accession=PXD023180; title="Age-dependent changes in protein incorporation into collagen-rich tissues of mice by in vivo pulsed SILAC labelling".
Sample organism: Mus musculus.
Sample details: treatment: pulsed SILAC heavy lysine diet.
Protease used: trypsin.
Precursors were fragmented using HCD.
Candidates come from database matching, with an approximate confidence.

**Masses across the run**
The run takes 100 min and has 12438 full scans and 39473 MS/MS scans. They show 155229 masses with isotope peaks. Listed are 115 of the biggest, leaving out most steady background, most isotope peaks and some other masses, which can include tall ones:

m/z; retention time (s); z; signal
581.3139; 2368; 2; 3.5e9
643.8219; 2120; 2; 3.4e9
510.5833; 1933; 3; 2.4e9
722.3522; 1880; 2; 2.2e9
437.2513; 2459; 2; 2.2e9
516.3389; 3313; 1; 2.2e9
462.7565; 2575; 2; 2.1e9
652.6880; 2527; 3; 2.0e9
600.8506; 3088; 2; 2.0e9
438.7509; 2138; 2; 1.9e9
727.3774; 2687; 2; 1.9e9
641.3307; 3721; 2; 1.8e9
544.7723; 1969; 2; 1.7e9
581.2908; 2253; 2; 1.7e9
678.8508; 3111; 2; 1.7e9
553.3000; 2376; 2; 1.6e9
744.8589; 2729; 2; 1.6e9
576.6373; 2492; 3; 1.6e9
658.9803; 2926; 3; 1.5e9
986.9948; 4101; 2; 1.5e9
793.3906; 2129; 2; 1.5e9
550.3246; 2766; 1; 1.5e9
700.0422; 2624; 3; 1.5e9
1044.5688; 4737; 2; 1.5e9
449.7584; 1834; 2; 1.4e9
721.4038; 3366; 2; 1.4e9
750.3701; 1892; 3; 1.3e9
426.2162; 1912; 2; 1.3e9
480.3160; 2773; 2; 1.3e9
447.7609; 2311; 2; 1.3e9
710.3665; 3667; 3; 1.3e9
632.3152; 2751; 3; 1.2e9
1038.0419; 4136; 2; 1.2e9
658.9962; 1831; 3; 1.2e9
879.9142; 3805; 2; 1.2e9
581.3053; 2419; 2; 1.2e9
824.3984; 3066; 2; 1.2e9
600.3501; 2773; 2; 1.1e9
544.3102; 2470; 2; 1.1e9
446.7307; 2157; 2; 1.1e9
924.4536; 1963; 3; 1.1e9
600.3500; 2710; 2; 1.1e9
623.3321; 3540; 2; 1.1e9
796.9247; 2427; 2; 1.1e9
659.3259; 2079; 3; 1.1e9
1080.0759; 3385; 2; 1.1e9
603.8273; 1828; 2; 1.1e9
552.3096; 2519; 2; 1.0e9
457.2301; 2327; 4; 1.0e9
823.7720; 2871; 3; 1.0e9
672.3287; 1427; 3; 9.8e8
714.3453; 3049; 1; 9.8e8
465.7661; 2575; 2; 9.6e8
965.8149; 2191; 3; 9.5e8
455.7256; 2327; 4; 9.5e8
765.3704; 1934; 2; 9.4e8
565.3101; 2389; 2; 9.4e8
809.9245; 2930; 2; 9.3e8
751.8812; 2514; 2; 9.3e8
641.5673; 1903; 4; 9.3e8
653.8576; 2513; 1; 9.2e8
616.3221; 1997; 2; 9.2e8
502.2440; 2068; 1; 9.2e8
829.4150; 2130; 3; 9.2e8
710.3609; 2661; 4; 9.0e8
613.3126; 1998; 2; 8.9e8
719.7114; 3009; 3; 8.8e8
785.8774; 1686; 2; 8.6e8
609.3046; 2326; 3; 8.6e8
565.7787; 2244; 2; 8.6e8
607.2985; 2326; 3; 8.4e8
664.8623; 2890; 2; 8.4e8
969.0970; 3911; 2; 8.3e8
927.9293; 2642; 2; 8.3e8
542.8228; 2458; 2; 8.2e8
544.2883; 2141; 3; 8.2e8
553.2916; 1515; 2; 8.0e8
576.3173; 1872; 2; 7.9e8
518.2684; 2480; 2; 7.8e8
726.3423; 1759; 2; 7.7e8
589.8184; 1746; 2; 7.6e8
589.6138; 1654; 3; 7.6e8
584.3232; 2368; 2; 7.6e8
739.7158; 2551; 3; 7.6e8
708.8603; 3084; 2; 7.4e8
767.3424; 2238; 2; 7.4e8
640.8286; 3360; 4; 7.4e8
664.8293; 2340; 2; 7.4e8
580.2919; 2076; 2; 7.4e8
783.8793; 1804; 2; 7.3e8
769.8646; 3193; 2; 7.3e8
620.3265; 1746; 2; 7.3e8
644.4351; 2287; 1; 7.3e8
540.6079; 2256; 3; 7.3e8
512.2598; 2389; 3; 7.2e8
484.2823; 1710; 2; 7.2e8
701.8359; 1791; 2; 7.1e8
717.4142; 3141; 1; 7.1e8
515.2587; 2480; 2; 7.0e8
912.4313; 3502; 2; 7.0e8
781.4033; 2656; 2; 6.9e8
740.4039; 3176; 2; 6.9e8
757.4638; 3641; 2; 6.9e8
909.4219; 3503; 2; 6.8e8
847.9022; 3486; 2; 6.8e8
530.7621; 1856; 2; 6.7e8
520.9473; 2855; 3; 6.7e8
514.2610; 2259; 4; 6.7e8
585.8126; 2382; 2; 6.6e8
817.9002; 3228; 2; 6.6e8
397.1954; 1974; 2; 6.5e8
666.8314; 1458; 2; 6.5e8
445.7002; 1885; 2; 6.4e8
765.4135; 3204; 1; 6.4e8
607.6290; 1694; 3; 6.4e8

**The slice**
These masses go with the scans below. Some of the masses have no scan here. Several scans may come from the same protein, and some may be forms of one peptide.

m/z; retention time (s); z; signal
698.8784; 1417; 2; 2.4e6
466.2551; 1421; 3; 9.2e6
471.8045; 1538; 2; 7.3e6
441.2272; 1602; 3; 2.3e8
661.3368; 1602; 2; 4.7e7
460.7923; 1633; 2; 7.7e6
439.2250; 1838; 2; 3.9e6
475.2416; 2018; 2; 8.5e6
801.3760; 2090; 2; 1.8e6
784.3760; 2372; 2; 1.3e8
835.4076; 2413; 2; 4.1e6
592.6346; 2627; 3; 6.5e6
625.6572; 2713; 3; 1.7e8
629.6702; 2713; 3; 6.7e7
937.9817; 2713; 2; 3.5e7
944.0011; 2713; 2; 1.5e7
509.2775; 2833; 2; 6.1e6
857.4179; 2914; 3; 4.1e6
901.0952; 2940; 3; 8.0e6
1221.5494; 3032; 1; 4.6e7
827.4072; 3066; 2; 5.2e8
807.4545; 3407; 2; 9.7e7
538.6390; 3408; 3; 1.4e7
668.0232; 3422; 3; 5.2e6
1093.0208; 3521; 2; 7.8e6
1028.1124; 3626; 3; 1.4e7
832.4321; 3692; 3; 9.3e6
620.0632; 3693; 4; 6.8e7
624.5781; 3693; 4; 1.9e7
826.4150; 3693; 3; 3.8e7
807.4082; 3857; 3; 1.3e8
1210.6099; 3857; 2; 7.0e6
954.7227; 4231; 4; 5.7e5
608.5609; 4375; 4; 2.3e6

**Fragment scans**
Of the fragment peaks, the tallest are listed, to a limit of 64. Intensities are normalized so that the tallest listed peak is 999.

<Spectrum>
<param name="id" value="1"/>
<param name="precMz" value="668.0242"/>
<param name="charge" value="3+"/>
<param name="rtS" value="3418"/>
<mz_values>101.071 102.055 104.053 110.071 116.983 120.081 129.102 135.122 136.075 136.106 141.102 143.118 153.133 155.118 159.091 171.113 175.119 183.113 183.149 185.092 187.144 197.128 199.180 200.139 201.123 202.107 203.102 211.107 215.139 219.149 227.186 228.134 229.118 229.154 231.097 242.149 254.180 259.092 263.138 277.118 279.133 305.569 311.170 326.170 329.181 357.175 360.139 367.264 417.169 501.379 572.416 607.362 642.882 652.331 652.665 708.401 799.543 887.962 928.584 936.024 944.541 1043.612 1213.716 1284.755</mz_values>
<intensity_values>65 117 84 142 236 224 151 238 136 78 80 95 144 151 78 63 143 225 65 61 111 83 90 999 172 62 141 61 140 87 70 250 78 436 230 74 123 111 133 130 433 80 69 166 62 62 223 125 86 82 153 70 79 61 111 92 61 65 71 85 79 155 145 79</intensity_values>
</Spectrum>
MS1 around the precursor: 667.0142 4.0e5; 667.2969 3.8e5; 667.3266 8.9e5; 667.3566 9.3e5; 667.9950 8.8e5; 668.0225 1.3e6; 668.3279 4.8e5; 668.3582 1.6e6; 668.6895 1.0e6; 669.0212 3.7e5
Proposed sequence: NLTEEMAGLDENIAK(+6)LTK(+6)
Confidence in the match: 0.99
Peak identities: 102.055: imm E; 104.053: imm M; 135.122: y1-H2O; 136.106: y1-NH3; 153.133: y1; 200.139: a2; 211.107: b2-NH3; 228.134: b2; 242.149: int. AGL; 254.180: y2; 311.170: b3-H2O; 329.181: b3; 357.175: int. ENI; 360.139: int. TEE; 367.264: y3; 501.379: y4; 572.416: y5; 607.362: y11++; 642.882: y12++; 708.401: y13++; 799.543: y7; 887.962: y16++; 928.584: y8; 1043.612: y9; 1213.716: y11; 1284.755: y12

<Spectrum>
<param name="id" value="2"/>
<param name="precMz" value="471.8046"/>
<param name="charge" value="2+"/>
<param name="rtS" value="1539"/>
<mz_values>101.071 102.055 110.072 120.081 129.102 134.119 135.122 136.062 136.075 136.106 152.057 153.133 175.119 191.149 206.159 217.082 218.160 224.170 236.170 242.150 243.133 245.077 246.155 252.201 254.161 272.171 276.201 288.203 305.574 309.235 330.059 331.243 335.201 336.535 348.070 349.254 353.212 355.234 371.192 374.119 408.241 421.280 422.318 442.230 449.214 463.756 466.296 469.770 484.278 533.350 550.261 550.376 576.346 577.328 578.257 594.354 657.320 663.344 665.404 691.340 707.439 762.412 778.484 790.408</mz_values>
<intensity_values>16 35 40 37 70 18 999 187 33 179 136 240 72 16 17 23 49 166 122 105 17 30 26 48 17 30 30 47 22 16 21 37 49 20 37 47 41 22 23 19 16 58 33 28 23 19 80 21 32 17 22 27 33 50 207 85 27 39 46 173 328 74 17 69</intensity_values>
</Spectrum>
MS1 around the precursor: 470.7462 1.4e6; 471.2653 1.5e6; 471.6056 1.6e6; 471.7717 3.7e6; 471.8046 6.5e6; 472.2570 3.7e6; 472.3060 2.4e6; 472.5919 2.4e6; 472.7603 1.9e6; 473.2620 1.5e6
Proposed sequence: TK(+6)IQLEAK(+6)
Confidence in the match: 0.99
Peak identities: 101.071: imm Q; 102.055: imm E; 135.122: y1-H2O; 136.106: y1-NH3; 153.133: y1; 206.159: y2-H2O; 218.160: b2-H2O; 224.170: y2; 236.170: b2; 331.243: b3-H2O; 335.201: y3-H2O; 349.254: b3; 353.212: y3; 355.234: int. IQL; 371.192: int. QLE; 421.280: y7++; 442.230: int. QLEA; 466.296: y4; 484.278: int. IQLE; 576.346: y5-H2O; 577.328: y5-NH3; 594.354: y5; 707.439: y6

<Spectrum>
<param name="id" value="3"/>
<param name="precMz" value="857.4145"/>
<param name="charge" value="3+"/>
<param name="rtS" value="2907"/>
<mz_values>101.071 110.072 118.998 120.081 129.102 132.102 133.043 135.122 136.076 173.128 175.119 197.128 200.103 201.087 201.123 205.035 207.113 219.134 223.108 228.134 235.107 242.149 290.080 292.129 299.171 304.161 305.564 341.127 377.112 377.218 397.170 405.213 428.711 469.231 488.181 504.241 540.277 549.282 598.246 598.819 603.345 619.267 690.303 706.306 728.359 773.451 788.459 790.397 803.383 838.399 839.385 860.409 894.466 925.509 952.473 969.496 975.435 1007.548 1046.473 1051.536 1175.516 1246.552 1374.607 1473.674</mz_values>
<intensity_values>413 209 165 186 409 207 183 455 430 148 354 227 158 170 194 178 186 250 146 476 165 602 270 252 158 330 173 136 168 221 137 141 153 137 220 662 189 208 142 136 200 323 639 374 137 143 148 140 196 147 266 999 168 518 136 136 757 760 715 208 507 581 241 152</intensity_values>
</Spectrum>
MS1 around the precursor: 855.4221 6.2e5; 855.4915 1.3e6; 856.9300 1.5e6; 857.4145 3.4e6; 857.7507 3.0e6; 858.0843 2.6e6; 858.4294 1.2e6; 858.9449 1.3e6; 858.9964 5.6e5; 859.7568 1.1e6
Proposed sequence: QEKNDLQLQVQAEADGLADAEER
Confidence in the match: 0.99
Peak identities: 101.071: a1; 175.119: y1; 200.103: int. QA; 201.087: int. AE; 228.134: int. QV; 242.149: int. LQ; 299.171: int. VQA; 304.161: y2; 428.711: b7++; 504.241: y4; 540.277: b9-H2O++; 549.282: b9++; 598.246: b5-NH3; 598.819: b10++; 619.267: y5; 690.303: y6; 728.359: b6; 803.383: y7; 838.399: b7-H2O; 839.385: b7-NH3; 860.409: y8; 952.473: b8-NH3; 969.496: b8; 975.435: y9; 1046.473: y10; 1175.516: y11; 1246.552: y12; 1374.607: y13; 1473.674: y14

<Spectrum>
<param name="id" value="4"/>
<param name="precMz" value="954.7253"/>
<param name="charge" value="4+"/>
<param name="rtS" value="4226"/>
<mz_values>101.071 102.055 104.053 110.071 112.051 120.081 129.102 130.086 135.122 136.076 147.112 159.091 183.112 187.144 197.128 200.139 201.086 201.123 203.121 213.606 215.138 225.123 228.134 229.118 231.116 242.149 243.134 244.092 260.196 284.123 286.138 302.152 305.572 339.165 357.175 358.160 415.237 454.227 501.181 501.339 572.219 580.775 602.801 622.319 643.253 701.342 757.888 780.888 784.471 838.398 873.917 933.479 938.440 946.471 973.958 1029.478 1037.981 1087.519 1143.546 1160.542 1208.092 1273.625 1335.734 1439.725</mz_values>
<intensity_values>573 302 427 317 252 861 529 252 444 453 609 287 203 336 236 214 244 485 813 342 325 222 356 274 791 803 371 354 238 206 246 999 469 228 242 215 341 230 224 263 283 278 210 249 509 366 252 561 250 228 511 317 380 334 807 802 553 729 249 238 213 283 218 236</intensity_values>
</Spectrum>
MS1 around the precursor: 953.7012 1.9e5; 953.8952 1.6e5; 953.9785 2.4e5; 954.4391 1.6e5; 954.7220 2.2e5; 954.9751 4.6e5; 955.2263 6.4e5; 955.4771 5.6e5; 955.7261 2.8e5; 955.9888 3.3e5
Proposed sequence: MVALMQEKNDLQLQVQAEADGLADAEERCDQLIK
Confidence in the match: 0.99
Peak identities: 101.071: imm Q; 102.055: imm E; 104.053: imm M; 129.102: y1-H2O; 130.086: y1-NH3; 147.112: y1; 187.144: y3++; 200.139: int. QV-CO; 201.086: int. AE; 201.123: int. DL-CO; 203.121: a2; 228.134: int. QV; 229.118: int. DL; 231.116: b2; 242.149: int. LQ; 244.092: int. DQ; 260.196: y2; 286.138: int. DGL; 302.152: b3; 357.175: int. DLQ; 415.237: b4; 501.339: y4; 580.775: b10++; 602.801: y10++; 701.342: b12++; 757.888: b13++; 780.888: y14++; 838.398: y15++; 873.917: y16++; 938.440: y17++; 973.958: y18++; 1029.478: y19-NH3++; 1037.981: y19++; 1087.519: y20++; 1160.542: b10; 1208.092: y22++; 1273.625: b11

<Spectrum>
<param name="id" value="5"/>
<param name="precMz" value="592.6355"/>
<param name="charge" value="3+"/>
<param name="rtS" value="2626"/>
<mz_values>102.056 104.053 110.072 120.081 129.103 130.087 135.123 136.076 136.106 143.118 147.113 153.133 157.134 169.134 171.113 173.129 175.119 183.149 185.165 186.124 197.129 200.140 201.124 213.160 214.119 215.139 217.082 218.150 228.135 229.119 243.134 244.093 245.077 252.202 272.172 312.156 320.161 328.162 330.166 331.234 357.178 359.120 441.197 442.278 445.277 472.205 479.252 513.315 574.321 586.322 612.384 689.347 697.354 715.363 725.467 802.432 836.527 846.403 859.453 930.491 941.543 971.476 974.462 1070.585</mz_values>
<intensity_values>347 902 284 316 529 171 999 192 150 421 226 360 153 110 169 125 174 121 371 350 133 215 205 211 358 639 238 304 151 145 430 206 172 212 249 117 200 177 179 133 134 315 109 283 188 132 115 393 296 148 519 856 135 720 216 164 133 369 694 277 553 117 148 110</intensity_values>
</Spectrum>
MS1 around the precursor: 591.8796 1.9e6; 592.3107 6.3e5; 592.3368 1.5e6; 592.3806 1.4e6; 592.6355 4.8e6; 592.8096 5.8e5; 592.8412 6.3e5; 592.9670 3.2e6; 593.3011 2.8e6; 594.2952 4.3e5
Proposed sequence: KNLTEEMAGLDENIAK
Confidence in the match: 0.99
Peak identities: 102.056: imm E; 104.053: imm M; 129.103: y1-H2O; 130.087: y1-NH3; 147.113: y1; 200.140: y2-H2O; 201.124: y2-NH3; 218.150: y2; 331.234: y3; 357.178: int. ENI; 359.120: int. DEN; 445.277: y4; 472.205: int. LDEN; 574.321: y5; 586.322: b5; 689.347: y6; 697.354: b6-H2O; 715.363: b6; 802.432: y7; 846.403: b7; 859.453: y8; 930.491: y9; 974.462: b9

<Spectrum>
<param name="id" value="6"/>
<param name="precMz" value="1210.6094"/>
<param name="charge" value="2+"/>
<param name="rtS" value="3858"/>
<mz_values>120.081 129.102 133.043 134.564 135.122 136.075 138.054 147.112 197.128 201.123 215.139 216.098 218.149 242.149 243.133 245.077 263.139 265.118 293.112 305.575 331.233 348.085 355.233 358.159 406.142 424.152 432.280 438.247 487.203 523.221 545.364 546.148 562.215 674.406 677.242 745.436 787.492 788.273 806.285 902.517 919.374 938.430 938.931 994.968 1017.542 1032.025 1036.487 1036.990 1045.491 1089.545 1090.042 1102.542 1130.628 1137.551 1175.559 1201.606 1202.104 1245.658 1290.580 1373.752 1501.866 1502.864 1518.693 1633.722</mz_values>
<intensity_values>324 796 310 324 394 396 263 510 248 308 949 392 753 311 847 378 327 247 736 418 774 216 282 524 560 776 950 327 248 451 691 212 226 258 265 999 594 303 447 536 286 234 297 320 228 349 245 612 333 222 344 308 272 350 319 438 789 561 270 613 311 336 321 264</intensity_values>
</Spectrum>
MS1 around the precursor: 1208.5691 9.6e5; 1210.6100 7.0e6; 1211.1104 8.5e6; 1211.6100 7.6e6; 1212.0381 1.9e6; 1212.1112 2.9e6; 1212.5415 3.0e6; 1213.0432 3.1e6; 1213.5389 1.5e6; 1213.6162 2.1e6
Proposed sequence: LEDECSELKKDIDDLELTLAK
Confidence in the match: 0.99
Peak identities: 129.102: y1-H2O; 147.112: y1; 201.123: y2-NH3; 215.139: a2; 218.149: y2; 243.133: b2; 245.077: int. ED; 331.233: y3; 348.085: int. DEC; 358.159: b3; 432.280: y4; 487.203: b4; 545.364: y5; 674.406: y6; 677.242: b6; 787.492: y7; 788.273: b7-H2O; 806.285: b7; 902.517: y8; 919.374: b8; 938.430: b16++; 938.931: b16++ iso1; 994.968: b17++; 1017.542: y9; 1032.025: y18++; 1036.487: b18-H2O++; 1036.990: b18-NH3++; 1045.491: b18++; 1089.545: y19++; 1090.042: y19++ iso1; 1130.628: y10; 1137.551: b20++; 1175.559: b10; 1201.606: precursor-H2O++; 1202.104: precursor-H2O++ iso1; 1245.658: y11; 1290.580: b11; 1373.752: y12; 1518.693: b13; 1633.722: b14

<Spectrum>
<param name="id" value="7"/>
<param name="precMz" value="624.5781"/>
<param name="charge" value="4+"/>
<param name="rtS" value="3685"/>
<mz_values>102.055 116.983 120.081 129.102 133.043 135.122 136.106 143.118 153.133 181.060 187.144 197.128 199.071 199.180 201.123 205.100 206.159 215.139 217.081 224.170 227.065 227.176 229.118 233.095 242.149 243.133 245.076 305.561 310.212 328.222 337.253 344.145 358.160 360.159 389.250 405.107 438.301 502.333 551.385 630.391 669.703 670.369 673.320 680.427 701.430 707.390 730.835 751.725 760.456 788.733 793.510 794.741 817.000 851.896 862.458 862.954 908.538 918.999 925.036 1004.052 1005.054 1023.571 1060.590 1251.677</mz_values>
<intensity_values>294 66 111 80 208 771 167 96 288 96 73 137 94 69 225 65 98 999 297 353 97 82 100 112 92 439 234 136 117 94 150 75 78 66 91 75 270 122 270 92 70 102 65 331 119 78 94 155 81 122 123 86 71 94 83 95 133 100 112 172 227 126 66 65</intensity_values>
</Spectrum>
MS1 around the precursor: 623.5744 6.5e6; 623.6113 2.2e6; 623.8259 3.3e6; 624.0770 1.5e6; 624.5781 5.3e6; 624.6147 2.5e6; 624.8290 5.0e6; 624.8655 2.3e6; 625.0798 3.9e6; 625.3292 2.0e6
Proposed sequence: LEDEC(cam)SELK(+6)K(+6)DIDDLELTLAK(+6)
Confidence in the match: 0.99
Peak identities: 102.055: imm E; 133.043: imm C(cam); 135.122: y1-H2O; 136.106: y1-NH3; 153.133: y1; 199.071: int. SE-H2O; 201.123: int. DI-CO; 206.159: y2-H2O; 215.139: a2; 217.081: int. SE; 224.170: y2; 227.065: int. ED-H2O; 229.118: int. DI; 243.133: b2; 245.076: int. ED; 310.212: int. LTL-H2O; 328.222: int. LTL; 337.253: y3; 344.145: int. DID; 358.160: b3; 405.107: int. DEC(cam); 438.301: y4; 551.385: y5; 670.369: y17+++; 680.427: y6; 751.725: y19+++; 760.456: y13++; 793.510: y7; 794.741: y20+++; 817.000: y14++; 851.896: b14++; 908.538: y8; 925.036: y16++; 1005.054: y17++; 1023.571: y9; 1251.677: y11

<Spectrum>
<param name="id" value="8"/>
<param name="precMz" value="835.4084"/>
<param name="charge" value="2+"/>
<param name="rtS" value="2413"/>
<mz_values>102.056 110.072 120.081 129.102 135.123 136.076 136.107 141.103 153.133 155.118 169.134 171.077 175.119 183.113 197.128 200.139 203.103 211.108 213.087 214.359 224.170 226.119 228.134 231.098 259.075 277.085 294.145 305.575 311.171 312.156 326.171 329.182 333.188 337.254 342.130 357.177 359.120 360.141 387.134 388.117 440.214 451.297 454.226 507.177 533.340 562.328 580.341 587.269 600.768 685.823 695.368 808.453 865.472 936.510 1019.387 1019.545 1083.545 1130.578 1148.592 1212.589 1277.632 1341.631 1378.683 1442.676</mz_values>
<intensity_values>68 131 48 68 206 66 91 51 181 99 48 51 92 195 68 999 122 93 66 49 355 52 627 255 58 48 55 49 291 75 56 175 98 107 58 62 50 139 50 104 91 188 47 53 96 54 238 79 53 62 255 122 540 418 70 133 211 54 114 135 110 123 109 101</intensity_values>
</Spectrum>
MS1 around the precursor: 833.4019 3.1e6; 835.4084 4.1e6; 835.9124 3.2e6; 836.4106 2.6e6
Against scan 1, the neutral mass is about 332.25 Da lighter. The peaks in common include scan 1's b2, b3 and y1.
Proposed sequence: NLTEEM(ox)AGLDENIAK(+6)
Confidence in the match: 0.99
Peak identities: 102.056: imm E; 135.123: y1-H2O; 136.107: y1-NH3; 153.133: y1; 200.139: a2; 203.103: int. TE-CO; 211.108: b2-NH3; 213.087: int. TE-H2O; 224.170: y2; 228.134: b2; 231.098: int. TE; 259.075: int. EM(ox)-H2O; 277.085: int. EM(ox); 311.171: b3-H2O; 312.156: b3-NH3; 329.182: b3; 337.254: y3; 342.130: int. TEE-H2O; 357.177: int. ENI; 359.120: int. DEN; 360.141: int. TEE; 440.214: b4-H2O; 451.297: y4; 507.177: int. TEEM(ox); 562.328: y5-H2O; 580.341: y5; 587.269: b5; 695.368: y6; 808.453: y7; 865.472: y8; 936.510: y9; 1019.545: y10-CH4SO; 1083.545: y10; 1148.592: y11-CH4SO; 1212.589: y11; 1277.632: y12-CH4SO; 1341.631: y12; 1378.683: y13-CH4SO; 1442.676: y13

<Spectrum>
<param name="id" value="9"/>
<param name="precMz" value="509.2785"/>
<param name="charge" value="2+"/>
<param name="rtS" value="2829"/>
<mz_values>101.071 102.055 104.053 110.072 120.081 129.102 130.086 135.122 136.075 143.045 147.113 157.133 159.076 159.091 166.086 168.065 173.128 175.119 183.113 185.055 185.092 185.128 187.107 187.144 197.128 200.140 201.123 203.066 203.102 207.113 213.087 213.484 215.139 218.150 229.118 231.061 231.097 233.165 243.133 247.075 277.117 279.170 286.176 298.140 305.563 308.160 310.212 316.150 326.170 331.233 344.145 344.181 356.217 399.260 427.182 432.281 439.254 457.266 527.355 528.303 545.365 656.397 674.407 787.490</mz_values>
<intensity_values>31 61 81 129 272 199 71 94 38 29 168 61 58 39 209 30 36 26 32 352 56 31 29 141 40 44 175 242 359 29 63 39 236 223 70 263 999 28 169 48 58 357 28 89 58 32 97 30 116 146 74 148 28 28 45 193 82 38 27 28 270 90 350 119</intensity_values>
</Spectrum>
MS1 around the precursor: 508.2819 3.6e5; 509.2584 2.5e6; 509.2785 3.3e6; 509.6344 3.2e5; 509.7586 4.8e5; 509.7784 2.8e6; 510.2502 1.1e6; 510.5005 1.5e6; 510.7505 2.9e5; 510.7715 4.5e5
Compared with scan 6, the neutral mass is about 1402.66 Da lighter. The peaks in common include scan 6's y1, y2, y3, y4, y5, y6 and y7. Moved by the same mass: that scan's b14 to 231.061 (b2 here).
Proposed sequence: DDLELTLAK
Confidence in the match: 0.99
Peak identities: 102.055: imm E; 129.102: y1-H2O; 130.086: y1-NH3; 147.113: y1; 200.140: y2-H2O; 201.123: y2-NH3; 203.066: a2; 218.150: y2; 231.061: b2; 286.176: int. TLA; 316.150: a3; 326.170: int. ELT-H2O; 331.233: y3; 344.145: b3; 344.181: int. ELT; 356.217: int. LEL; 399.260: int. LTLA; 432.281: y4; 457.266: int. LELT; 527.355: y5-H2O; 545.365: y5; 656.397: y6-H2O; 674.407: y6; 787.490: y7

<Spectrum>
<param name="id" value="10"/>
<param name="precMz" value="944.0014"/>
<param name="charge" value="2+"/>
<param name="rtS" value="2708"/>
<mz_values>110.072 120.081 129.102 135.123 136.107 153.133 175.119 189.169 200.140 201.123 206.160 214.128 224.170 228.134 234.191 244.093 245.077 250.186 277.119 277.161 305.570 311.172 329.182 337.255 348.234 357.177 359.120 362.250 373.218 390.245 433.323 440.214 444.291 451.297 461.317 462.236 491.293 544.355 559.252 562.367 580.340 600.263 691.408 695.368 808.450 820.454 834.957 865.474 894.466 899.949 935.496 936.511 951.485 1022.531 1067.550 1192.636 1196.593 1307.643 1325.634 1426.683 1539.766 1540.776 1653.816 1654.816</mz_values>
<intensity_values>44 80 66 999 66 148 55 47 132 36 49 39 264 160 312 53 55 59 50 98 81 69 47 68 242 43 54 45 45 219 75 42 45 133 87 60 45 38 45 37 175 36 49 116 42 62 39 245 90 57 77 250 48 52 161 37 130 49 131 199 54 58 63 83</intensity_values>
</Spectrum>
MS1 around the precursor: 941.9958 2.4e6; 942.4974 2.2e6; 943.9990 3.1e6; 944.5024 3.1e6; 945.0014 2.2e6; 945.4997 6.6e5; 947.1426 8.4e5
Compared with scan 8, the neutral mass is about 217.19 Da heavier. The peaks in common include that scan's y2, y3, y4, y5, y6, y7, y8 and y9.
Proposed sequence: VK(+6)NLTEEMAGLDENIAK(+6)
Confidence in the match: 0.99
Peak identities: 135.123: y1-H2O; 136.107: y1-NH3; 153.133: y1; 200.140: int. NL-CO; 206.160: y2-H2O; 224.170: y2; 228.134: int. NL; 234.191: b2; 244.093: int. EN; 245.077: int. DE; 311.172: int. NLT-H2O; 329.182: int. NLT; 337.255: y3; 348.234: b3; 357.177: int. ENI; 359.120: int. DEN; 362.250: int. K(+6)NL; 433.323: a4; 444.291: b4-NH3; 451.297: y4; 461.317: b4; 544.355: b5-H2O; 562.367: b5; 580.340: y5; 691.408: b6; 695.368: y6; 808.450: y7; 820.454: b7; 865.474: y8; 894.466: y16++; 935.496: precursor-NH3++; 936.511: y9; 951.485: b8; 1022.531: b9; 1067.550: y10; 1192.636: b11; 1196.593: y11; 1325.634: y12; 1426.683: y13; 1539.766: y14; 1540.776: y14 iso1; 1653.816: y15; 1654.816: y15 iso1

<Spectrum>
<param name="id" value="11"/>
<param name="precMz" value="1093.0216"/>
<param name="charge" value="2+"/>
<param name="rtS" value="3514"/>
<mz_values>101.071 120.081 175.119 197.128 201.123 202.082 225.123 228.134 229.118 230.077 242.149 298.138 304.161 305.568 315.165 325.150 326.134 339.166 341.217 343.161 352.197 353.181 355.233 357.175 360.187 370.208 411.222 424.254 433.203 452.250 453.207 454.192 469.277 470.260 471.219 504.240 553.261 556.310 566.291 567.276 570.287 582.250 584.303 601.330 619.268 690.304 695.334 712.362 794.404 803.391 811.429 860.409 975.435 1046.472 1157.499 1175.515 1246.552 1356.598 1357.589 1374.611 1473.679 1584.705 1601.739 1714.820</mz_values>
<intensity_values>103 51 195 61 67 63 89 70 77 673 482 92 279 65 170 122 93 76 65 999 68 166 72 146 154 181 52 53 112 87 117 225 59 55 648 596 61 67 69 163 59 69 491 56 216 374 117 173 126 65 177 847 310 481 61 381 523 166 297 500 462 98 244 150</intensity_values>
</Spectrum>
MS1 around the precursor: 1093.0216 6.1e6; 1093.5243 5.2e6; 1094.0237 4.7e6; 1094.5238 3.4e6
Relative to scan 3, this peptide measures about 385.19 Da lighter. The peaks in common include that scan's y7, y8, y9, y10, y11, y12, y13 and y14. Moved by the same mass: scan 3's b6 to 343.161 (b3 here), b8 to 584.303 (b5 here).
Proposed sequence: NDLQLQVQAEADGLADAEER
Confidence in the match: 0.99
Peak identities: 101.071: imm Q; 175.119: y1; 201.123: int. DL-CO; 202.082: a2; 228.134: int. QV; 229.118: int. DL; 230.077: b2; 242.149: int. LQ; 304.161: y2; 315.165: a3; 325.150: b3-H2O; 326.134: b3-NH3; 341.217: int. LQV; 343.161: b3; 355.233: int. LQL; 357.175: int. DLQ; 370.208: int. QLQ; 433.203: y3; 453.207: b4-H2O; 454.192: b4-NH3; 469.277: int. QLQV; 470.260: int. DLQL; 471.219: b4; 504.240: y4; 556.310: a5; 566.291: b5-H2O; 567.276: b5-NH3; 584.303: b5; 619.268: y5; 690.304: y6; 695.334: b6-NH3; 712.362: b6; 794.404: b7-NH3; 803.391: y7; 811.429: b7; 860.409: y8; 975.435: y9; 1046.472: y10; 1157.499: y11-H2O; 1175.515: y11; 1246.552: y12; 1356.598: y13-H2O; 1357.589: y13-NH3; 1374.611: y13; 1473.679: y14; 1584.705: y15-NH3; 1601.739: y15; 1714.820: y16

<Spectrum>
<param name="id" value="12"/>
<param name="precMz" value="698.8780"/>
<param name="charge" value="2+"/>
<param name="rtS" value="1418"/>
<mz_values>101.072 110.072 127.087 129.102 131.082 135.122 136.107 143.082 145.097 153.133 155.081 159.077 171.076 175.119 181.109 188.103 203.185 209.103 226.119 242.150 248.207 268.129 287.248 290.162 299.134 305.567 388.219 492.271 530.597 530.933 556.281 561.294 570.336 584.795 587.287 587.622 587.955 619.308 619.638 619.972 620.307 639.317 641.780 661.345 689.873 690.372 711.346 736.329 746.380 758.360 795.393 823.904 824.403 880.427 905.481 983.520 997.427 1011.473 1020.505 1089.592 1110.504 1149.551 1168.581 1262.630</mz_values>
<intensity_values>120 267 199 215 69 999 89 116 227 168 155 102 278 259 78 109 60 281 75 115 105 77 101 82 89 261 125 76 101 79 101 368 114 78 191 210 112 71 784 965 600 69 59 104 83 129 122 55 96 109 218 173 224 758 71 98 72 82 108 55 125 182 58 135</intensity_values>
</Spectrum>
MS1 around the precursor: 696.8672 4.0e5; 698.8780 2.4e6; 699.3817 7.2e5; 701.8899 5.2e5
Proposed sequence: K(+6)LEDEC(cam)SELK(+6)K(+6)
Confidence in the match: 0.90
Peak identities: 135.122: y1-H2O; 136.107: y1-NH3; 153.133: y1; 248.207: b2; 287.248: y2; 492.271: b4; 689.873: precursor-H2O++; 690.372: precursor-NH3++; 905.481: y7; 997.427: b8; 1020.505: y8; 1110.504: b9; 1149.551: y9; 1262.630: y10

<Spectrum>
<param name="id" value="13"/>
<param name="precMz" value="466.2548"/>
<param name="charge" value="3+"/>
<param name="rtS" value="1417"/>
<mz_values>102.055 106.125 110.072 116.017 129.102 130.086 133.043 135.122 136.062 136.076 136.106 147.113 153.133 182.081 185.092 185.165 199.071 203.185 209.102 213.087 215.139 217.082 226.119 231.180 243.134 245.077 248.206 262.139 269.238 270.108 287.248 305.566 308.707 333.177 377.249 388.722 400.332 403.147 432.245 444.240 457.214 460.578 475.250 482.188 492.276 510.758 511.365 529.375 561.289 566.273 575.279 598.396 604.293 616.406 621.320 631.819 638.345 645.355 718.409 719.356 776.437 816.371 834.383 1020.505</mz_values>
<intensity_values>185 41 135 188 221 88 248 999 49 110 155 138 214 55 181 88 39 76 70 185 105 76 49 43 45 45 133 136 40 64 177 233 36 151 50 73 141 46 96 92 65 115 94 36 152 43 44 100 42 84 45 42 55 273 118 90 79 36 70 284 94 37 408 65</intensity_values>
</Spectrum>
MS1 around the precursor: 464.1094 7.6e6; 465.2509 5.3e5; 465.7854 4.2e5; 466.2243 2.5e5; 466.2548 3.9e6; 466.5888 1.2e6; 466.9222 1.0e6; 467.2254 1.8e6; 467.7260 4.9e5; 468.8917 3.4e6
Same neutral mass as scan 12, in a different charge state and at about the same time. The peaks in common include scan 12's b2, b4, y1, y2 and y8.
Proposed sequence: K(+6)LEDEC(cam)SELK(+6)K(+6)
Confidence in the match: 0.99
Peak identities: 102.055: imm E; 133.043: imm C(cam); 135.122: y1-H2O; 136.106: y1-NH3; 153.133: y1; 231.180: b2-NH3; 248.206: b2; 269.238: y2-H2O; 287.248: y2; 308.707: y5++; 377.249: b3; 388.722: y6++; 400.332: y3; 444.240: y7-H2O++; 460.578: precursor-NH3+++; 475.250: b4-NH3; 492.276: b4; 510.758: y8++; 511.365: y4-H2O; 529.375: y4; 566.273: y9-H2O++; 575.279: y9++; 598.396: y5-H2O; 604.293: b5-NH3; 616.406: y5; 621.320: b5; 631.819: y10++; 776.437: y6; 1020.505: y8

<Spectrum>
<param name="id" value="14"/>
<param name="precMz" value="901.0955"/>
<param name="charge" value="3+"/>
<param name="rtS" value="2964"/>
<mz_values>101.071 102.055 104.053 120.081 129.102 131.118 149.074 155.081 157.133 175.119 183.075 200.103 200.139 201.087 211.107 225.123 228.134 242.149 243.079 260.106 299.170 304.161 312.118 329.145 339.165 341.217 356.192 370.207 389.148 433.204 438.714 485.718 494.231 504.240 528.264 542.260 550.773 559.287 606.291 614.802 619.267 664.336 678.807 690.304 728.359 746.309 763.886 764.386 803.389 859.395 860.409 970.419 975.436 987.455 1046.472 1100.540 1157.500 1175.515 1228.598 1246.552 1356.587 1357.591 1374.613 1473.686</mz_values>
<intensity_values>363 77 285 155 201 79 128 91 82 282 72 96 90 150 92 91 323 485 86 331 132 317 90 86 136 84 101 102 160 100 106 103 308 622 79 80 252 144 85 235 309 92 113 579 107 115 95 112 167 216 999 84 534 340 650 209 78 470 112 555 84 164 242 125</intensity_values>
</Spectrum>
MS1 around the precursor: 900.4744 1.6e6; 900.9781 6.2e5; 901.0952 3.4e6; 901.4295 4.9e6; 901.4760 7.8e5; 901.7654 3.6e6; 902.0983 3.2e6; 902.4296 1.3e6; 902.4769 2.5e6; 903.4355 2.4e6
Compared with scan 3, the neutral mass is about 131.04 Da heavier. The peaks in common include that scan's y7, y8, y9, y10, y11, y12, y13 and y14. Moved by the same mass, divided by the ion's charge: scan 3's b6 to 859.395 (b7 here), b7++ to 494.231 (b8++ here), b8 to 1100.540 (b9 here), b9++ to 614.802 (b10++ here), b10++ to 664.336 (b11++ here).
Proposed sequence: MQEKNDLQLQVQAEADGLADAEER
Confidence in the match: 0.99
Peak identities: 101.071: imm Q; 102.055: imm E; 104.053: imm M; 175.119: y1; 183.075: int. AE-H2O; 200.103: int. QA; 200.139: int. QV-CO; 201.087: int. AE; 228.134: int. QV; 242.149: int. LQ; 243.079: b2-NH3; 260.106: b2; 299.170: int. VQA; 304.161: y2; 329.145: int. QAE; 341.217: int. LQV; 356.192: int. QVQ; 370.207: int. QLQ; 389.148: b3; 433.204: y3; 485.718: b8-NH3++; 494.231: b8++; 504.240: y4; 542.260: b9-NH3++; 550.773: b9++; 606.291: b10-NH3++; 614.802: b10++; 619.267: y5; 664.336: b11++; 678.807: y13-H2O++; 690.304: y6; 728.359: b12++; 746.309: b6; 763.886: b13++; 764.386: b13++ iso1; 803.389: y7; 859.395: b7; 860.409: y8; 970.419: b8-NH3; 975.436: y9; 987.455: b8; 1046.472: y10; 1100.540: b9; 1157.500: y11-H2O; 1175.515: y11; 1228.598: b10; 1246.552: y12; 1357.591: y13-NH3; 1374.613: y13; 1473.686: y14

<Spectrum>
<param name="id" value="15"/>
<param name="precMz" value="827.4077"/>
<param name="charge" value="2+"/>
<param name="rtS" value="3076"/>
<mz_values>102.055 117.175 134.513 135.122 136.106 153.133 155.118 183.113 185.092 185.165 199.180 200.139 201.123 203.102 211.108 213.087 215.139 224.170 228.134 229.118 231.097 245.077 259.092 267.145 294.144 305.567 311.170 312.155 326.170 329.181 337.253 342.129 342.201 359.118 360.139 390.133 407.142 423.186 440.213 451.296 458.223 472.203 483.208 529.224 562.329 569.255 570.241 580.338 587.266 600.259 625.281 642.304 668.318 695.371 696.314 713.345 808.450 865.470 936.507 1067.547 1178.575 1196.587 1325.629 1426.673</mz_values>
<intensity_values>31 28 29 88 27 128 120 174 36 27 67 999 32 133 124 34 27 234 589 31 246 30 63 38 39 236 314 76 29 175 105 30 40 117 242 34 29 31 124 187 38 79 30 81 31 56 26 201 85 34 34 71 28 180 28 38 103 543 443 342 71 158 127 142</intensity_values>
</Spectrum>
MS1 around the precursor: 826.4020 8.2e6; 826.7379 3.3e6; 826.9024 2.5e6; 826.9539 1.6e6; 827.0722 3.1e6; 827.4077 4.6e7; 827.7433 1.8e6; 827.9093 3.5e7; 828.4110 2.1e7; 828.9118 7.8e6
Compared with scan 8, this peptide measures about 16.00 Da lighter. Shared peaks include that scan's y2, y3, y4, y5, y6, y7, y8 and y9. Shifted by that mass: scan 8's y10 to 1067.547, y11 to 1196.587, y12 to 1325.629, y13 to 1426.673.
Proposed sequence: NLTEEMAGLDENIAK(+6)
Confidence in the match: 0.99
Peak identities: 102.055: imm E; 135.122: y1-H2O; 136.106: y1-NH3; 153.133: y1; 200.139: a2; 201.123: int. LD-CO; 203.102: int. TE-CO; 211.108: b2-NH3; 213.087: int. TE-H2O; 215.139: int. LT; 224.170: y2; 228.134: b2; 229.118: int. LD; 231.097: int. TE; 245.077: int. DE; 259.092: int. EE; 311.170: b3-H2O; 312.155: b3-NH3; 329.181: b3; 337.253: y3; 342.129: int. TEE-H2O; 359.118: int. DEN; 360.139: int. TEE; 390.133: int. EEM; 440.213: b4-H2O; 451.296: y4; 458.223: b4; 472.203: int. LDEN; 562.329: y5-H2O; 569.255: b5-H2O; 570.241: b5-NH3; 580.338: y5; 587.266: b5; 695.371: y6; 808.450: y7; 865.470: y8; 936.507: y9; 1067.547: y10; 1178.575: y11-H2O; 1196.587: y11; 1325.629: y12; 1426.673: y13

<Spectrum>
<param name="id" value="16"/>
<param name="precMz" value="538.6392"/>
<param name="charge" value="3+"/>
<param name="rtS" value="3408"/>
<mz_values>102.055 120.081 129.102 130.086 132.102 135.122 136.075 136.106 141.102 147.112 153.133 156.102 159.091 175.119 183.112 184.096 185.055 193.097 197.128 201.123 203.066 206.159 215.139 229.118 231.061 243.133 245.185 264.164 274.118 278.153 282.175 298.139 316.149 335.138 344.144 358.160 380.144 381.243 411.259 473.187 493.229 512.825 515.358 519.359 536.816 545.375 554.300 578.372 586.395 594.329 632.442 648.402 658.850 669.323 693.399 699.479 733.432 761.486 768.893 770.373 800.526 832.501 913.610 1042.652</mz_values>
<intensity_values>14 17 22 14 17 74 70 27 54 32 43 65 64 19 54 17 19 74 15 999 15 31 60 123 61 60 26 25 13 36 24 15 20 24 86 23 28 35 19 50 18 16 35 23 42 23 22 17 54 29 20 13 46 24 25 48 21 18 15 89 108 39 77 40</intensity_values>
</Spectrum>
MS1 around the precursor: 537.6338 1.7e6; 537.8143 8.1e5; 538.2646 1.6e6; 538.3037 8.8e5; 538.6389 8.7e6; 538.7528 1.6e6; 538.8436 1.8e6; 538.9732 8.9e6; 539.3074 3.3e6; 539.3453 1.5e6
Proposed sequence: DIDDLELTLAK(+6)VEK(+6)
Confidence in the match: 0.99
Peak identities: 102.055: imm E; 135.122: y1-H2O; 136.106: y1-NH3; 153.133: y1; 197.128: int. LT-H2O; 201.123: a2; 203.066: int. DD-CO; 206.159: int. AK(+6); 215.139: int. LT; 229.118: b2; 231.061: int. DD; 243.133: int. LE; 264.164: y2-H2O; 282.175: y2; 316.149: a3; 344.144: b3; 358.160: int. DLE; 381.243: y3; 473.187: int. DDLE; 512.825: y9-H2O++; 515.358: y4; 578.372: y10++; 586.395: y5; 693.399: y12++; 699.479: y6; 800.526: y7; 913.610: y8; 1042.652: y9

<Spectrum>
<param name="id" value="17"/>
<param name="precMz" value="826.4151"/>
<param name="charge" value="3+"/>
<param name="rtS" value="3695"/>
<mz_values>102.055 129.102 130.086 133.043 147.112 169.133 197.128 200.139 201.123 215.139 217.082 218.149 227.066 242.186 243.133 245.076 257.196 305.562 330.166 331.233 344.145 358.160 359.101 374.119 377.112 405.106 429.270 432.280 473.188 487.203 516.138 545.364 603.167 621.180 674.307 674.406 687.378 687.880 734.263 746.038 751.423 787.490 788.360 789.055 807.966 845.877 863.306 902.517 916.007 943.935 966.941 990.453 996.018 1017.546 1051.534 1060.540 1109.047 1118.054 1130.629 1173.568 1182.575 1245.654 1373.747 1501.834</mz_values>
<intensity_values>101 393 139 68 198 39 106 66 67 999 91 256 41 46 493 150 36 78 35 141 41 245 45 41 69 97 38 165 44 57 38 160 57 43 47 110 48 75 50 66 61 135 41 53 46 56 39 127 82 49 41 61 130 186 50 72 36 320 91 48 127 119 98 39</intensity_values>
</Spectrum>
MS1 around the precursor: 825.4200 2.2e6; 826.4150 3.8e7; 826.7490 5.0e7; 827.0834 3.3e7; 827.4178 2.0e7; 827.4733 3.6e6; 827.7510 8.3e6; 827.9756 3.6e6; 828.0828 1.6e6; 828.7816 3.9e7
Against scan 6, this peptide measures about 57.02 Da heavier. Shared peaks include scan 6's y5, y6, y7, y8, y9, y10, y11 and y12. Shifted by that mass, divided by the ion's charge: scan 6's b6 to 734.263, b7 to 863.306, b16++ to 966.941, y18++ to 1060.540, y19++ to 1118.054.
Proposed sequence: LEDEC(cam)SELKKDIDDLELTLAK
Confidence in the match: 0.99
Peak identities: 102.055: imm E; 129.102: y1-H2O; 130.086: y1-NH3; 133.043: imm C(cam); 147.112: y1; 200.139: y2-H2O; 201.123: y2-NH3; 215.139: a2; 217.082: int. SE; 218.149: y2; 227.066: int. ED-H2O; 242.186: int. LK; 243.133: b2; 245.076: int. ED; 257.196: int. KK; 330.166: a3; 331.233: y3; 344.145: int. DID; 358.160: b3; 359.101: int. EC(cam)S-H2O; 374.119: int. EDE; 377.112: int. EC(cam)S; 405.106: int. DEC(cam); 432.280: y4; 473.188: int. DDLE; 487.203: b4; 545.364: y5; 674.307: b11++; 674.406: y6; 687.378: y12++; 687.880: y12++ iso1; 734.263: b6; 751.423: y13++; 787.490: y7; 788.360: b13++; 807.966: y14++; 845.877: b14++; 863.306: b7; 902.517: y8; 916.007: y16++; 966.941: b16++; 996.018: y17++; 1017.546: y9; 1051.534: y18-H2O++; 1060.540: y18++; 1109.047: y19-H2O++; 1118.054: y19++; 1130.629: y10; 1173.568: y20-H2O++; 1182.575: y20++; 1245.654: y11; 1373.747: y12; 1501.834: y13

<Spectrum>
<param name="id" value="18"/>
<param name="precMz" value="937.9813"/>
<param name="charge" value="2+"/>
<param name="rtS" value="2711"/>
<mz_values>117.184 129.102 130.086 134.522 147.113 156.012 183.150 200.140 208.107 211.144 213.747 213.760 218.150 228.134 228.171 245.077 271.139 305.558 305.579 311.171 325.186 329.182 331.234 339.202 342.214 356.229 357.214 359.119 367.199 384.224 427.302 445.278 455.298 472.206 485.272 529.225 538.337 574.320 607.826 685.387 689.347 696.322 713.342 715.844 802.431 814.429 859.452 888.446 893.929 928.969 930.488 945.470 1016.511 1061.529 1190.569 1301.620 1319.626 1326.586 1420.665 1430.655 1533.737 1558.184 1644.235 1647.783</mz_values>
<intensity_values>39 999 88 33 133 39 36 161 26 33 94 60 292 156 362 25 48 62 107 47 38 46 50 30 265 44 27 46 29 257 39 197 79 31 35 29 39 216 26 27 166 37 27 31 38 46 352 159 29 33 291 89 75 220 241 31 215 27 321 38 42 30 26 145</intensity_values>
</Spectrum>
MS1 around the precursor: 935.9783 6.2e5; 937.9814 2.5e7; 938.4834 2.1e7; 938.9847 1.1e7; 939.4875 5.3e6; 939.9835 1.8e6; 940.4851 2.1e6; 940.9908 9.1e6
Against scan 5, this peptide measures about 99.06 Da heavier. Recurring here: scan 5's y2, y3, y4, y5, y6, y7, y8 and y9. Moved by the same mass: scan 5's b5 to 685.387 (b6 here), b6 to 814.429 (b7 here), b7 to 945.470 (b8 here).
Proposed sequence: VKNLTEEMAGLDENIAK
Confidence in the match: 0.99
Peak identities: 129.102: y1-H2O; 130.086: y1-NH3; 147.113: y1; 200.140: y2-H2O; 211.144: b2-NH3; 218.150: y2; 228.134: int. NL; 228.171: b2; 245.077: int. DE; 311.171: int. NLT-H2O; 325.186: b3-NH3; 329.182: int. NLT; 331.234: y3; 342.214: b3; 356.229: int. KNL; 359.119: int. DEN; 427.302: a4; 445.278: y4; 455.298: b4; 472.206: int. LDEN; 538.337: b5-H2O; 574.320: y5; 685.387: b6; 689.347: y6; 715.844: b13++; 802.431: y7; 814.429: b7; 859.452: y8; 888.446: y16++; 928.969: precursor-H2O++; 930.488: y9; 945.470: b8; 1016.511: b9; 1061.529: y10; 1190.569: y11; 1319.626: y12; 1420.665: y13; 1533.737: y14; 1647.783: y15

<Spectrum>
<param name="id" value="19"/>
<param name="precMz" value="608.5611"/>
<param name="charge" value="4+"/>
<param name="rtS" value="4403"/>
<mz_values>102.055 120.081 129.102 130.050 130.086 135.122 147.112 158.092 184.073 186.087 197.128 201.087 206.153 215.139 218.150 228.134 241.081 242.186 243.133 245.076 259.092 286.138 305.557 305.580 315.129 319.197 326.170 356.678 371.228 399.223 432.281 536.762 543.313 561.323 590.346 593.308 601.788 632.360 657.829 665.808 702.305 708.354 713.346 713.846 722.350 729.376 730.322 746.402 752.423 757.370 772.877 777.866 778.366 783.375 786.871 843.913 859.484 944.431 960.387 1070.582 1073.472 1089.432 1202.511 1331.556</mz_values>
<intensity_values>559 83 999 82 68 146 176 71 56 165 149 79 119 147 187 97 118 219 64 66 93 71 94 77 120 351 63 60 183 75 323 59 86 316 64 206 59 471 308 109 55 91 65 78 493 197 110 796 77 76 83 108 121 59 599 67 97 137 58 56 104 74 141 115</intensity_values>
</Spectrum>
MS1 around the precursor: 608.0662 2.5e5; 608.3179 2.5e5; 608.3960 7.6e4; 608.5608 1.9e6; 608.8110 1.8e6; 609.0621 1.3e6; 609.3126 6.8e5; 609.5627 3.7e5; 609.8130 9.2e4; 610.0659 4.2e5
Proposed sequence: IKELTERAEDEEEINAELTAK
Confidence in the match: 0.99
Peak identities: 102.055: imm E; 129.102: y1-H2O; 130.086: y1-NH3; 147.112: y1; 158.092: int. NA-CO; 186.087: int. NA; 197.128: int. LT-H2O; 201.087: int. AE; 215.139: int. LT; 218.150: y2; 228.134: int. IN; 241.081: int. EE-H2O; 242.186: b2; 243.133: int. EL; 245.076: int. ED; 259.092: int. EE; 315.129: int. NAE; 319.197: y3; 371.228: b3; 432.281: y4; 543.313: y5-H2O; 561.323: y5; 593.308: b10++; 632.360: y6; 657.829: b11++; 713.346: b12-H2O++; 713.846: b12-H2O++ iso1; 722.350: b12++; 729.376: y7-NH3; 746.402: y7; 777.866: b13-H2O++; 778.366: b13-H2O++ iso1; 786.871: b13++; 859.484: y8; 1070.582: b9

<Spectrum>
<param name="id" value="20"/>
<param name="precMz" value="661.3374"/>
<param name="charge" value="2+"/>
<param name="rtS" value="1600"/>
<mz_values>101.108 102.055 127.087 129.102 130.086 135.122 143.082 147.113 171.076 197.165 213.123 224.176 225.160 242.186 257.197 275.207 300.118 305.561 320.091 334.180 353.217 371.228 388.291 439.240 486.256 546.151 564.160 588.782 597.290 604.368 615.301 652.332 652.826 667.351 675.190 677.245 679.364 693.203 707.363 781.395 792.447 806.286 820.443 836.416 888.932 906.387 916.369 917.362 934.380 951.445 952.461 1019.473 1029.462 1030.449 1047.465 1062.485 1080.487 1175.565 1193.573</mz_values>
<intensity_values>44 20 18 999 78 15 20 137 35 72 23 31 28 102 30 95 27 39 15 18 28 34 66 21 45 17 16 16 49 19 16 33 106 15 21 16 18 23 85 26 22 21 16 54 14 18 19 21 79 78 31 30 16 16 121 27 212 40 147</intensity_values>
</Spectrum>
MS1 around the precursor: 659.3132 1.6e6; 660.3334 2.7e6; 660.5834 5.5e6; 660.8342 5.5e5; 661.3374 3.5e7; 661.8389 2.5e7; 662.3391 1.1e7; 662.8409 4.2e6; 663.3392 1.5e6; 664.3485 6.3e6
Proposed sequence: KLEDECSELKK
Confidence in the match: 0.99
Peak identities: 101.108: a1; 102.055: imm E; 129.102: y1-H2O; 130.086: y1-NH3; 147.113: y1; 224.176: b2-H2O; 225.160: b2-NH3; 242.186: b2; 257.197: y2-H2O; 275.207: y2; 320.091: int. ECS; 353.217: b3-H2O; 371.228: b3; 388.291: y3; 486.256: b4; 588.782: y10-NH3++; 597.290: y10++; 604.368: y5; 615.301: b5; 652.332: precursor-H2O++; 652.826: precursor-NH3++; 836.416: y7; 906.387: a8; 916.369: b8-H2O; 917.362: b8-NH3; 934.380: b8; 951.445: y8; 1019.473: a9; 1029.462: b9-H2O; 1047.465: b9; 1062.485: y9-H2O; 1080.487: y9; 1175.565: b10; 1193.573: y10

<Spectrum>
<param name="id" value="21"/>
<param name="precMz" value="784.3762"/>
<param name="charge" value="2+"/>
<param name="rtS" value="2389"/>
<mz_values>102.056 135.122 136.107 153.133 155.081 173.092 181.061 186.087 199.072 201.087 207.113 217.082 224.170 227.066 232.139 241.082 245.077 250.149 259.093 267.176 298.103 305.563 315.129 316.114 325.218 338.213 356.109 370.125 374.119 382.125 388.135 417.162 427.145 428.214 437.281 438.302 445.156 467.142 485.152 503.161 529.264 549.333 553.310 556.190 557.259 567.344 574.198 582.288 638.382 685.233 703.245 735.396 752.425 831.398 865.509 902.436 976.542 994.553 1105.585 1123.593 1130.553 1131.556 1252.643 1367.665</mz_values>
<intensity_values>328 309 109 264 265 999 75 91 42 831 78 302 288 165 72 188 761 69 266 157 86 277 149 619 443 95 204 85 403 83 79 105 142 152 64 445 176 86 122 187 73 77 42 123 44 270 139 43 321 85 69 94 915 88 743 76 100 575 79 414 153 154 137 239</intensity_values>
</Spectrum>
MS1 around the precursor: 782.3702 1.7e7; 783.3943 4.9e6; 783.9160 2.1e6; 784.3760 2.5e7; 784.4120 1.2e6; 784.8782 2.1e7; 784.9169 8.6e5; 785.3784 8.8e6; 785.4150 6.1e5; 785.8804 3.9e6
Proposed sequence: AEDEEEINAELTAK(+6)
Confidence in the match: 0.99
Peak identities: 102.056: imm E; 135.122: y1-H2O; 136.107: y1-NH3; 153.133: y1; 173.092: a2; 186.087: int. NA; 201.087: b2; 217.082: int. ED-CO; 224.170: y2; 227.066: int. ED-H2O; 241.082: int. EE-H2O; 245.077: int. ED; 259.093: int. EE; 298.103: b3-H2O; 315.129: int. NAE; 316.114: b3; 325.218: y3; 356.109: int. EDE-H2O; 370.125: int. EEE-H2O; 374.119: int. EDE; 388.135: int. EEE; 417.162: a4; 427.145: b4-H2O; 428.214: int. EINA; 438.302: y4; 445.156: b4; 503.161: int. EDEE; 549.333: y5-H2O; 556.190: b5-H2O; 567.344: y5; 574.198: b5; 638.382: y6; 685.233: b6-H2O; 703.245: b6; 735.396: y7-NH3; 752.425: y7; 865.509: y8; 976.542: y9-H2O; 994.553: y9; 1105.585: y10-H2O; 1123.593: y10; 1252.643: y11; 1367.665: y12

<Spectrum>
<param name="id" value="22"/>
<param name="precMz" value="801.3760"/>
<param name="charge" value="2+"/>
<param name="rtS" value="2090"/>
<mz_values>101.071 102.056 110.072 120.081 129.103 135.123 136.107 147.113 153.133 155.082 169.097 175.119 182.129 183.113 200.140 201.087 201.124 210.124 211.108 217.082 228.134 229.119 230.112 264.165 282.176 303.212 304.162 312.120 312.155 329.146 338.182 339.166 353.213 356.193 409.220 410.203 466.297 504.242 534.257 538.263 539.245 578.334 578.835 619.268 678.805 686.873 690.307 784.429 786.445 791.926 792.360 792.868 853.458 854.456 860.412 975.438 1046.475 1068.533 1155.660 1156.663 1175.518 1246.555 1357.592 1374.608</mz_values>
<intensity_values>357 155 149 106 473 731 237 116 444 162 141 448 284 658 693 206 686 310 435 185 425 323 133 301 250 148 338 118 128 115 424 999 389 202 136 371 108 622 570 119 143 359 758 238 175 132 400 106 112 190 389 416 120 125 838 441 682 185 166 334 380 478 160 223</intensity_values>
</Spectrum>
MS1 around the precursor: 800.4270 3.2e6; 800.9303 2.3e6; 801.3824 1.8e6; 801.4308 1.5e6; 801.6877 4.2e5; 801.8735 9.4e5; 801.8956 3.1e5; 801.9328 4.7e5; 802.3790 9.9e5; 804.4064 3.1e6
Compared with scan 11, this peptide measures about 583.29 Da lighter. Shared peaks include scan 11's y5, y6, y8, y9, y10, y11, y12 and y13. Shifted by that mass: scan 11's b7 to 228.134 (b2 here).
Proposed sequence: QVQAEADGLADAEER
Confidence in the match: 0.99
Peak identities: 101.071: a1; 102.056: imm E; 175.119: y1; 200.140: a2; 201.087: int. AE; 210.124: b2-H2O; 211.108: b2-NH3; 228.134: b2; 304.162: y2; 329.146: int. QAE; 338.182: b3-H2O; 339.166: b3-NH3; 356.193: b3; 409.220: b4-H2O; 410.203: b4-NH3; 504.242: y4; 538.263: b5-H2O; 539.245: b5-NH3; 619.268: y5; 678.805: y13-H2O++; 690.307: y6; 792.868: precursor-NH3++; 860.412: y8; 975.438: y9; 1046.475: y10; 1175.518: y11; 1246.555: y12; 1357.592: y13-NH3; 1374.608: y13

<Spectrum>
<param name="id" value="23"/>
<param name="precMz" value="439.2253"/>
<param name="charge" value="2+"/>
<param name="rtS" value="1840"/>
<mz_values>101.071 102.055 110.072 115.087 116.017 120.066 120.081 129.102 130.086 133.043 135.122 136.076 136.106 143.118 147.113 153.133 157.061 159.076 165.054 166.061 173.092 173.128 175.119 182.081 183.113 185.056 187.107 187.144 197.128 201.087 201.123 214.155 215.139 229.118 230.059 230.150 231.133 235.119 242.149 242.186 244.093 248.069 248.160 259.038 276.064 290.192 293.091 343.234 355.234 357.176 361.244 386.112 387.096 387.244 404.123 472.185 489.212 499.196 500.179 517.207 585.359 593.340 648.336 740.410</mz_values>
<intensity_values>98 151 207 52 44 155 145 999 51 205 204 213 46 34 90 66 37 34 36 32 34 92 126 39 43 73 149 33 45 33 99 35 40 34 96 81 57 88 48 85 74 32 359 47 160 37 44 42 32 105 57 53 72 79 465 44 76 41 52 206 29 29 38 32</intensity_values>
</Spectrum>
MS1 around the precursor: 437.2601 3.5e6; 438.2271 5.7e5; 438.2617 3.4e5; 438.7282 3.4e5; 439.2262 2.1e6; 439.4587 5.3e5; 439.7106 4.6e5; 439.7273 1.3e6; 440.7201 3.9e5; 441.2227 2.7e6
Proposed sequence: C(cam)DQLIKT
Confidence in the match: 0.98
Peak identities: 101.071: imm Q; 102.055: y1-H2O; 120.066: y1; 133.043: a1; 230.150: y2-H2O; 231.133: y2-NH3; 248.069: a2; 248.160: y2; 276.064: b2; 343.234: y3-H2O; 355.234: int. QLI; 357.176: int. DQL; 361.244: y3; 386.112: b3-H2O; 387.096: b3-NH3; 404.123: b3; 489.212: a4; 499.196: b4-H2O; 500.179: b4-NH3; 517.207: b4; 585.359: y5-NH3

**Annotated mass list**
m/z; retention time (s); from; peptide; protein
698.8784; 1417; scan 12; K(+6)LEDEC(cam)SELK(+6)K(+6); Myh4 (or a close relative)
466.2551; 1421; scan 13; K(+6)LEDEC(cam)SELK(+6)K(+6); Myh4 (or a close relative)
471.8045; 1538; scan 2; TK(+6)IQLEAK(+6); Myh4 (or a close relative)
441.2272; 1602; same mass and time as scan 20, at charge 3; KLEDECSELKK; Myh4 (or a close relative)
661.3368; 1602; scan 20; KLEDECSELKK; Myh4 (or a close relative)
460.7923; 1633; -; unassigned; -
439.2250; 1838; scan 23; C(cam)DQLIKT; Myh4 (or a close relative)
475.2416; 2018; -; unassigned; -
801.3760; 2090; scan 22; QVQAEADGLADAEER; Myh4
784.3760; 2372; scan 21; AEDEEEINAELTAK(+6); Myh4 (or a close relative)
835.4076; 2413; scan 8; NLTEEM(ox)AGLDENIAK(+6); Myh4 (or a close relative)
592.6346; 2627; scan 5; KNLTEEMAGLDENIAK; Myh4 (or a close relative)
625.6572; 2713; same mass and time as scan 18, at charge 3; VKNLTEEMAGLDENIAK; Myh4 (or a close relative)
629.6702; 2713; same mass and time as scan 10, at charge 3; VK(+6)NLTEEMAGLDENIAK(+6); Myh4 (or a close relative)
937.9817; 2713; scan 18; VKNLTEEMAGLDENIAK; Myh4 (or a close relative)
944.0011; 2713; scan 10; VK(+6)NLTEEMAGLDENIAK(+6); Myh4 (or a close relative)
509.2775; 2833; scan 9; DDLELTLAK; Myh4 (or a close relative)
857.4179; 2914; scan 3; QEKNDLQLQVQAEADGLADAEER; Myh4
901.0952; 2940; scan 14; MQEKNDLQLQVQAEADGLADAEER; Myh4
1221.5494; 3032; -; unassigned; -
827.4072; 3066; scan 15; NLTEEMAGLDENIAK(+6); Myh4 (or a close relative)
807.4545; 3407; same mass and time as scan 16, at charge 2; DIDDLELTLAK(+6)VEK(+6); Myh4 (or a close relative)
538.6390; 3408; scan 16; DIDDLELTLAK(+6)VEK(+6); Myh4 (or a close relative)
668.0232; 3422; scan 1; NLTEEMAGLDENIAK(+6)LTK(+6); Myh4 (or a close relative)
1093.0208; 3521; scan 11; NDLQLQVQAEADGLADAEER; Myh4
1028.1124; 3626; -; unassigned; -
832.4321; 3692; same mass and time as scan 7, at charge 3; LEDEC(cam)SELK(+6)K(+6)DIDDLELTLAK(+6); Myh4 (or a close relative)
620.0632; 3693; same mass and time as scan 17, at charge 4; LEDEC(cam)SELKKDIDDLELTLAK; Myh4 (or a close relative)
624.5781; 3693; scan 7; LEDEC(cam)SELK(+6)K(+6)DIDDLELTLAK(+6); Myh4 (or a close relative)
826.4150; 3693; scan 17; LEDEC(cam)SELKKDIDDLELTLAK; Myh4 (or a close relative)
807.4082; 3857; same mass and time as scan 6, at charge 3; LEDECSELKKDIDDLELTLAK; Myh4 (or a close relative)
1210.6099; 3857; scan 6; LEDECSELKKDIDDLELTLAK; Myh4 (or a close relative)
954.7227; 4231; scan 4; MVALMQEKNDLQLQVQAEADGLADAEERCDQLIK; Myh4
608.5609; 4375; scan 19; IKELTERAEDEEEINAELTAK; Myh4

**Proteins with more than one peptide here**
- Scans 1, 2, 3, 4, 5, 6, 7, 8, 9, 10, 11, 12, 13, 14, 15, 16, 17, 18, 19, 20, 21, 22 and 23: 17 peptides of Myosin-4 (Myh4, Q5SX39). These scans cover residues 881-943, 946-970 and 979-998 of its 1939 residues. 11 of the peptides could also come from a close relative.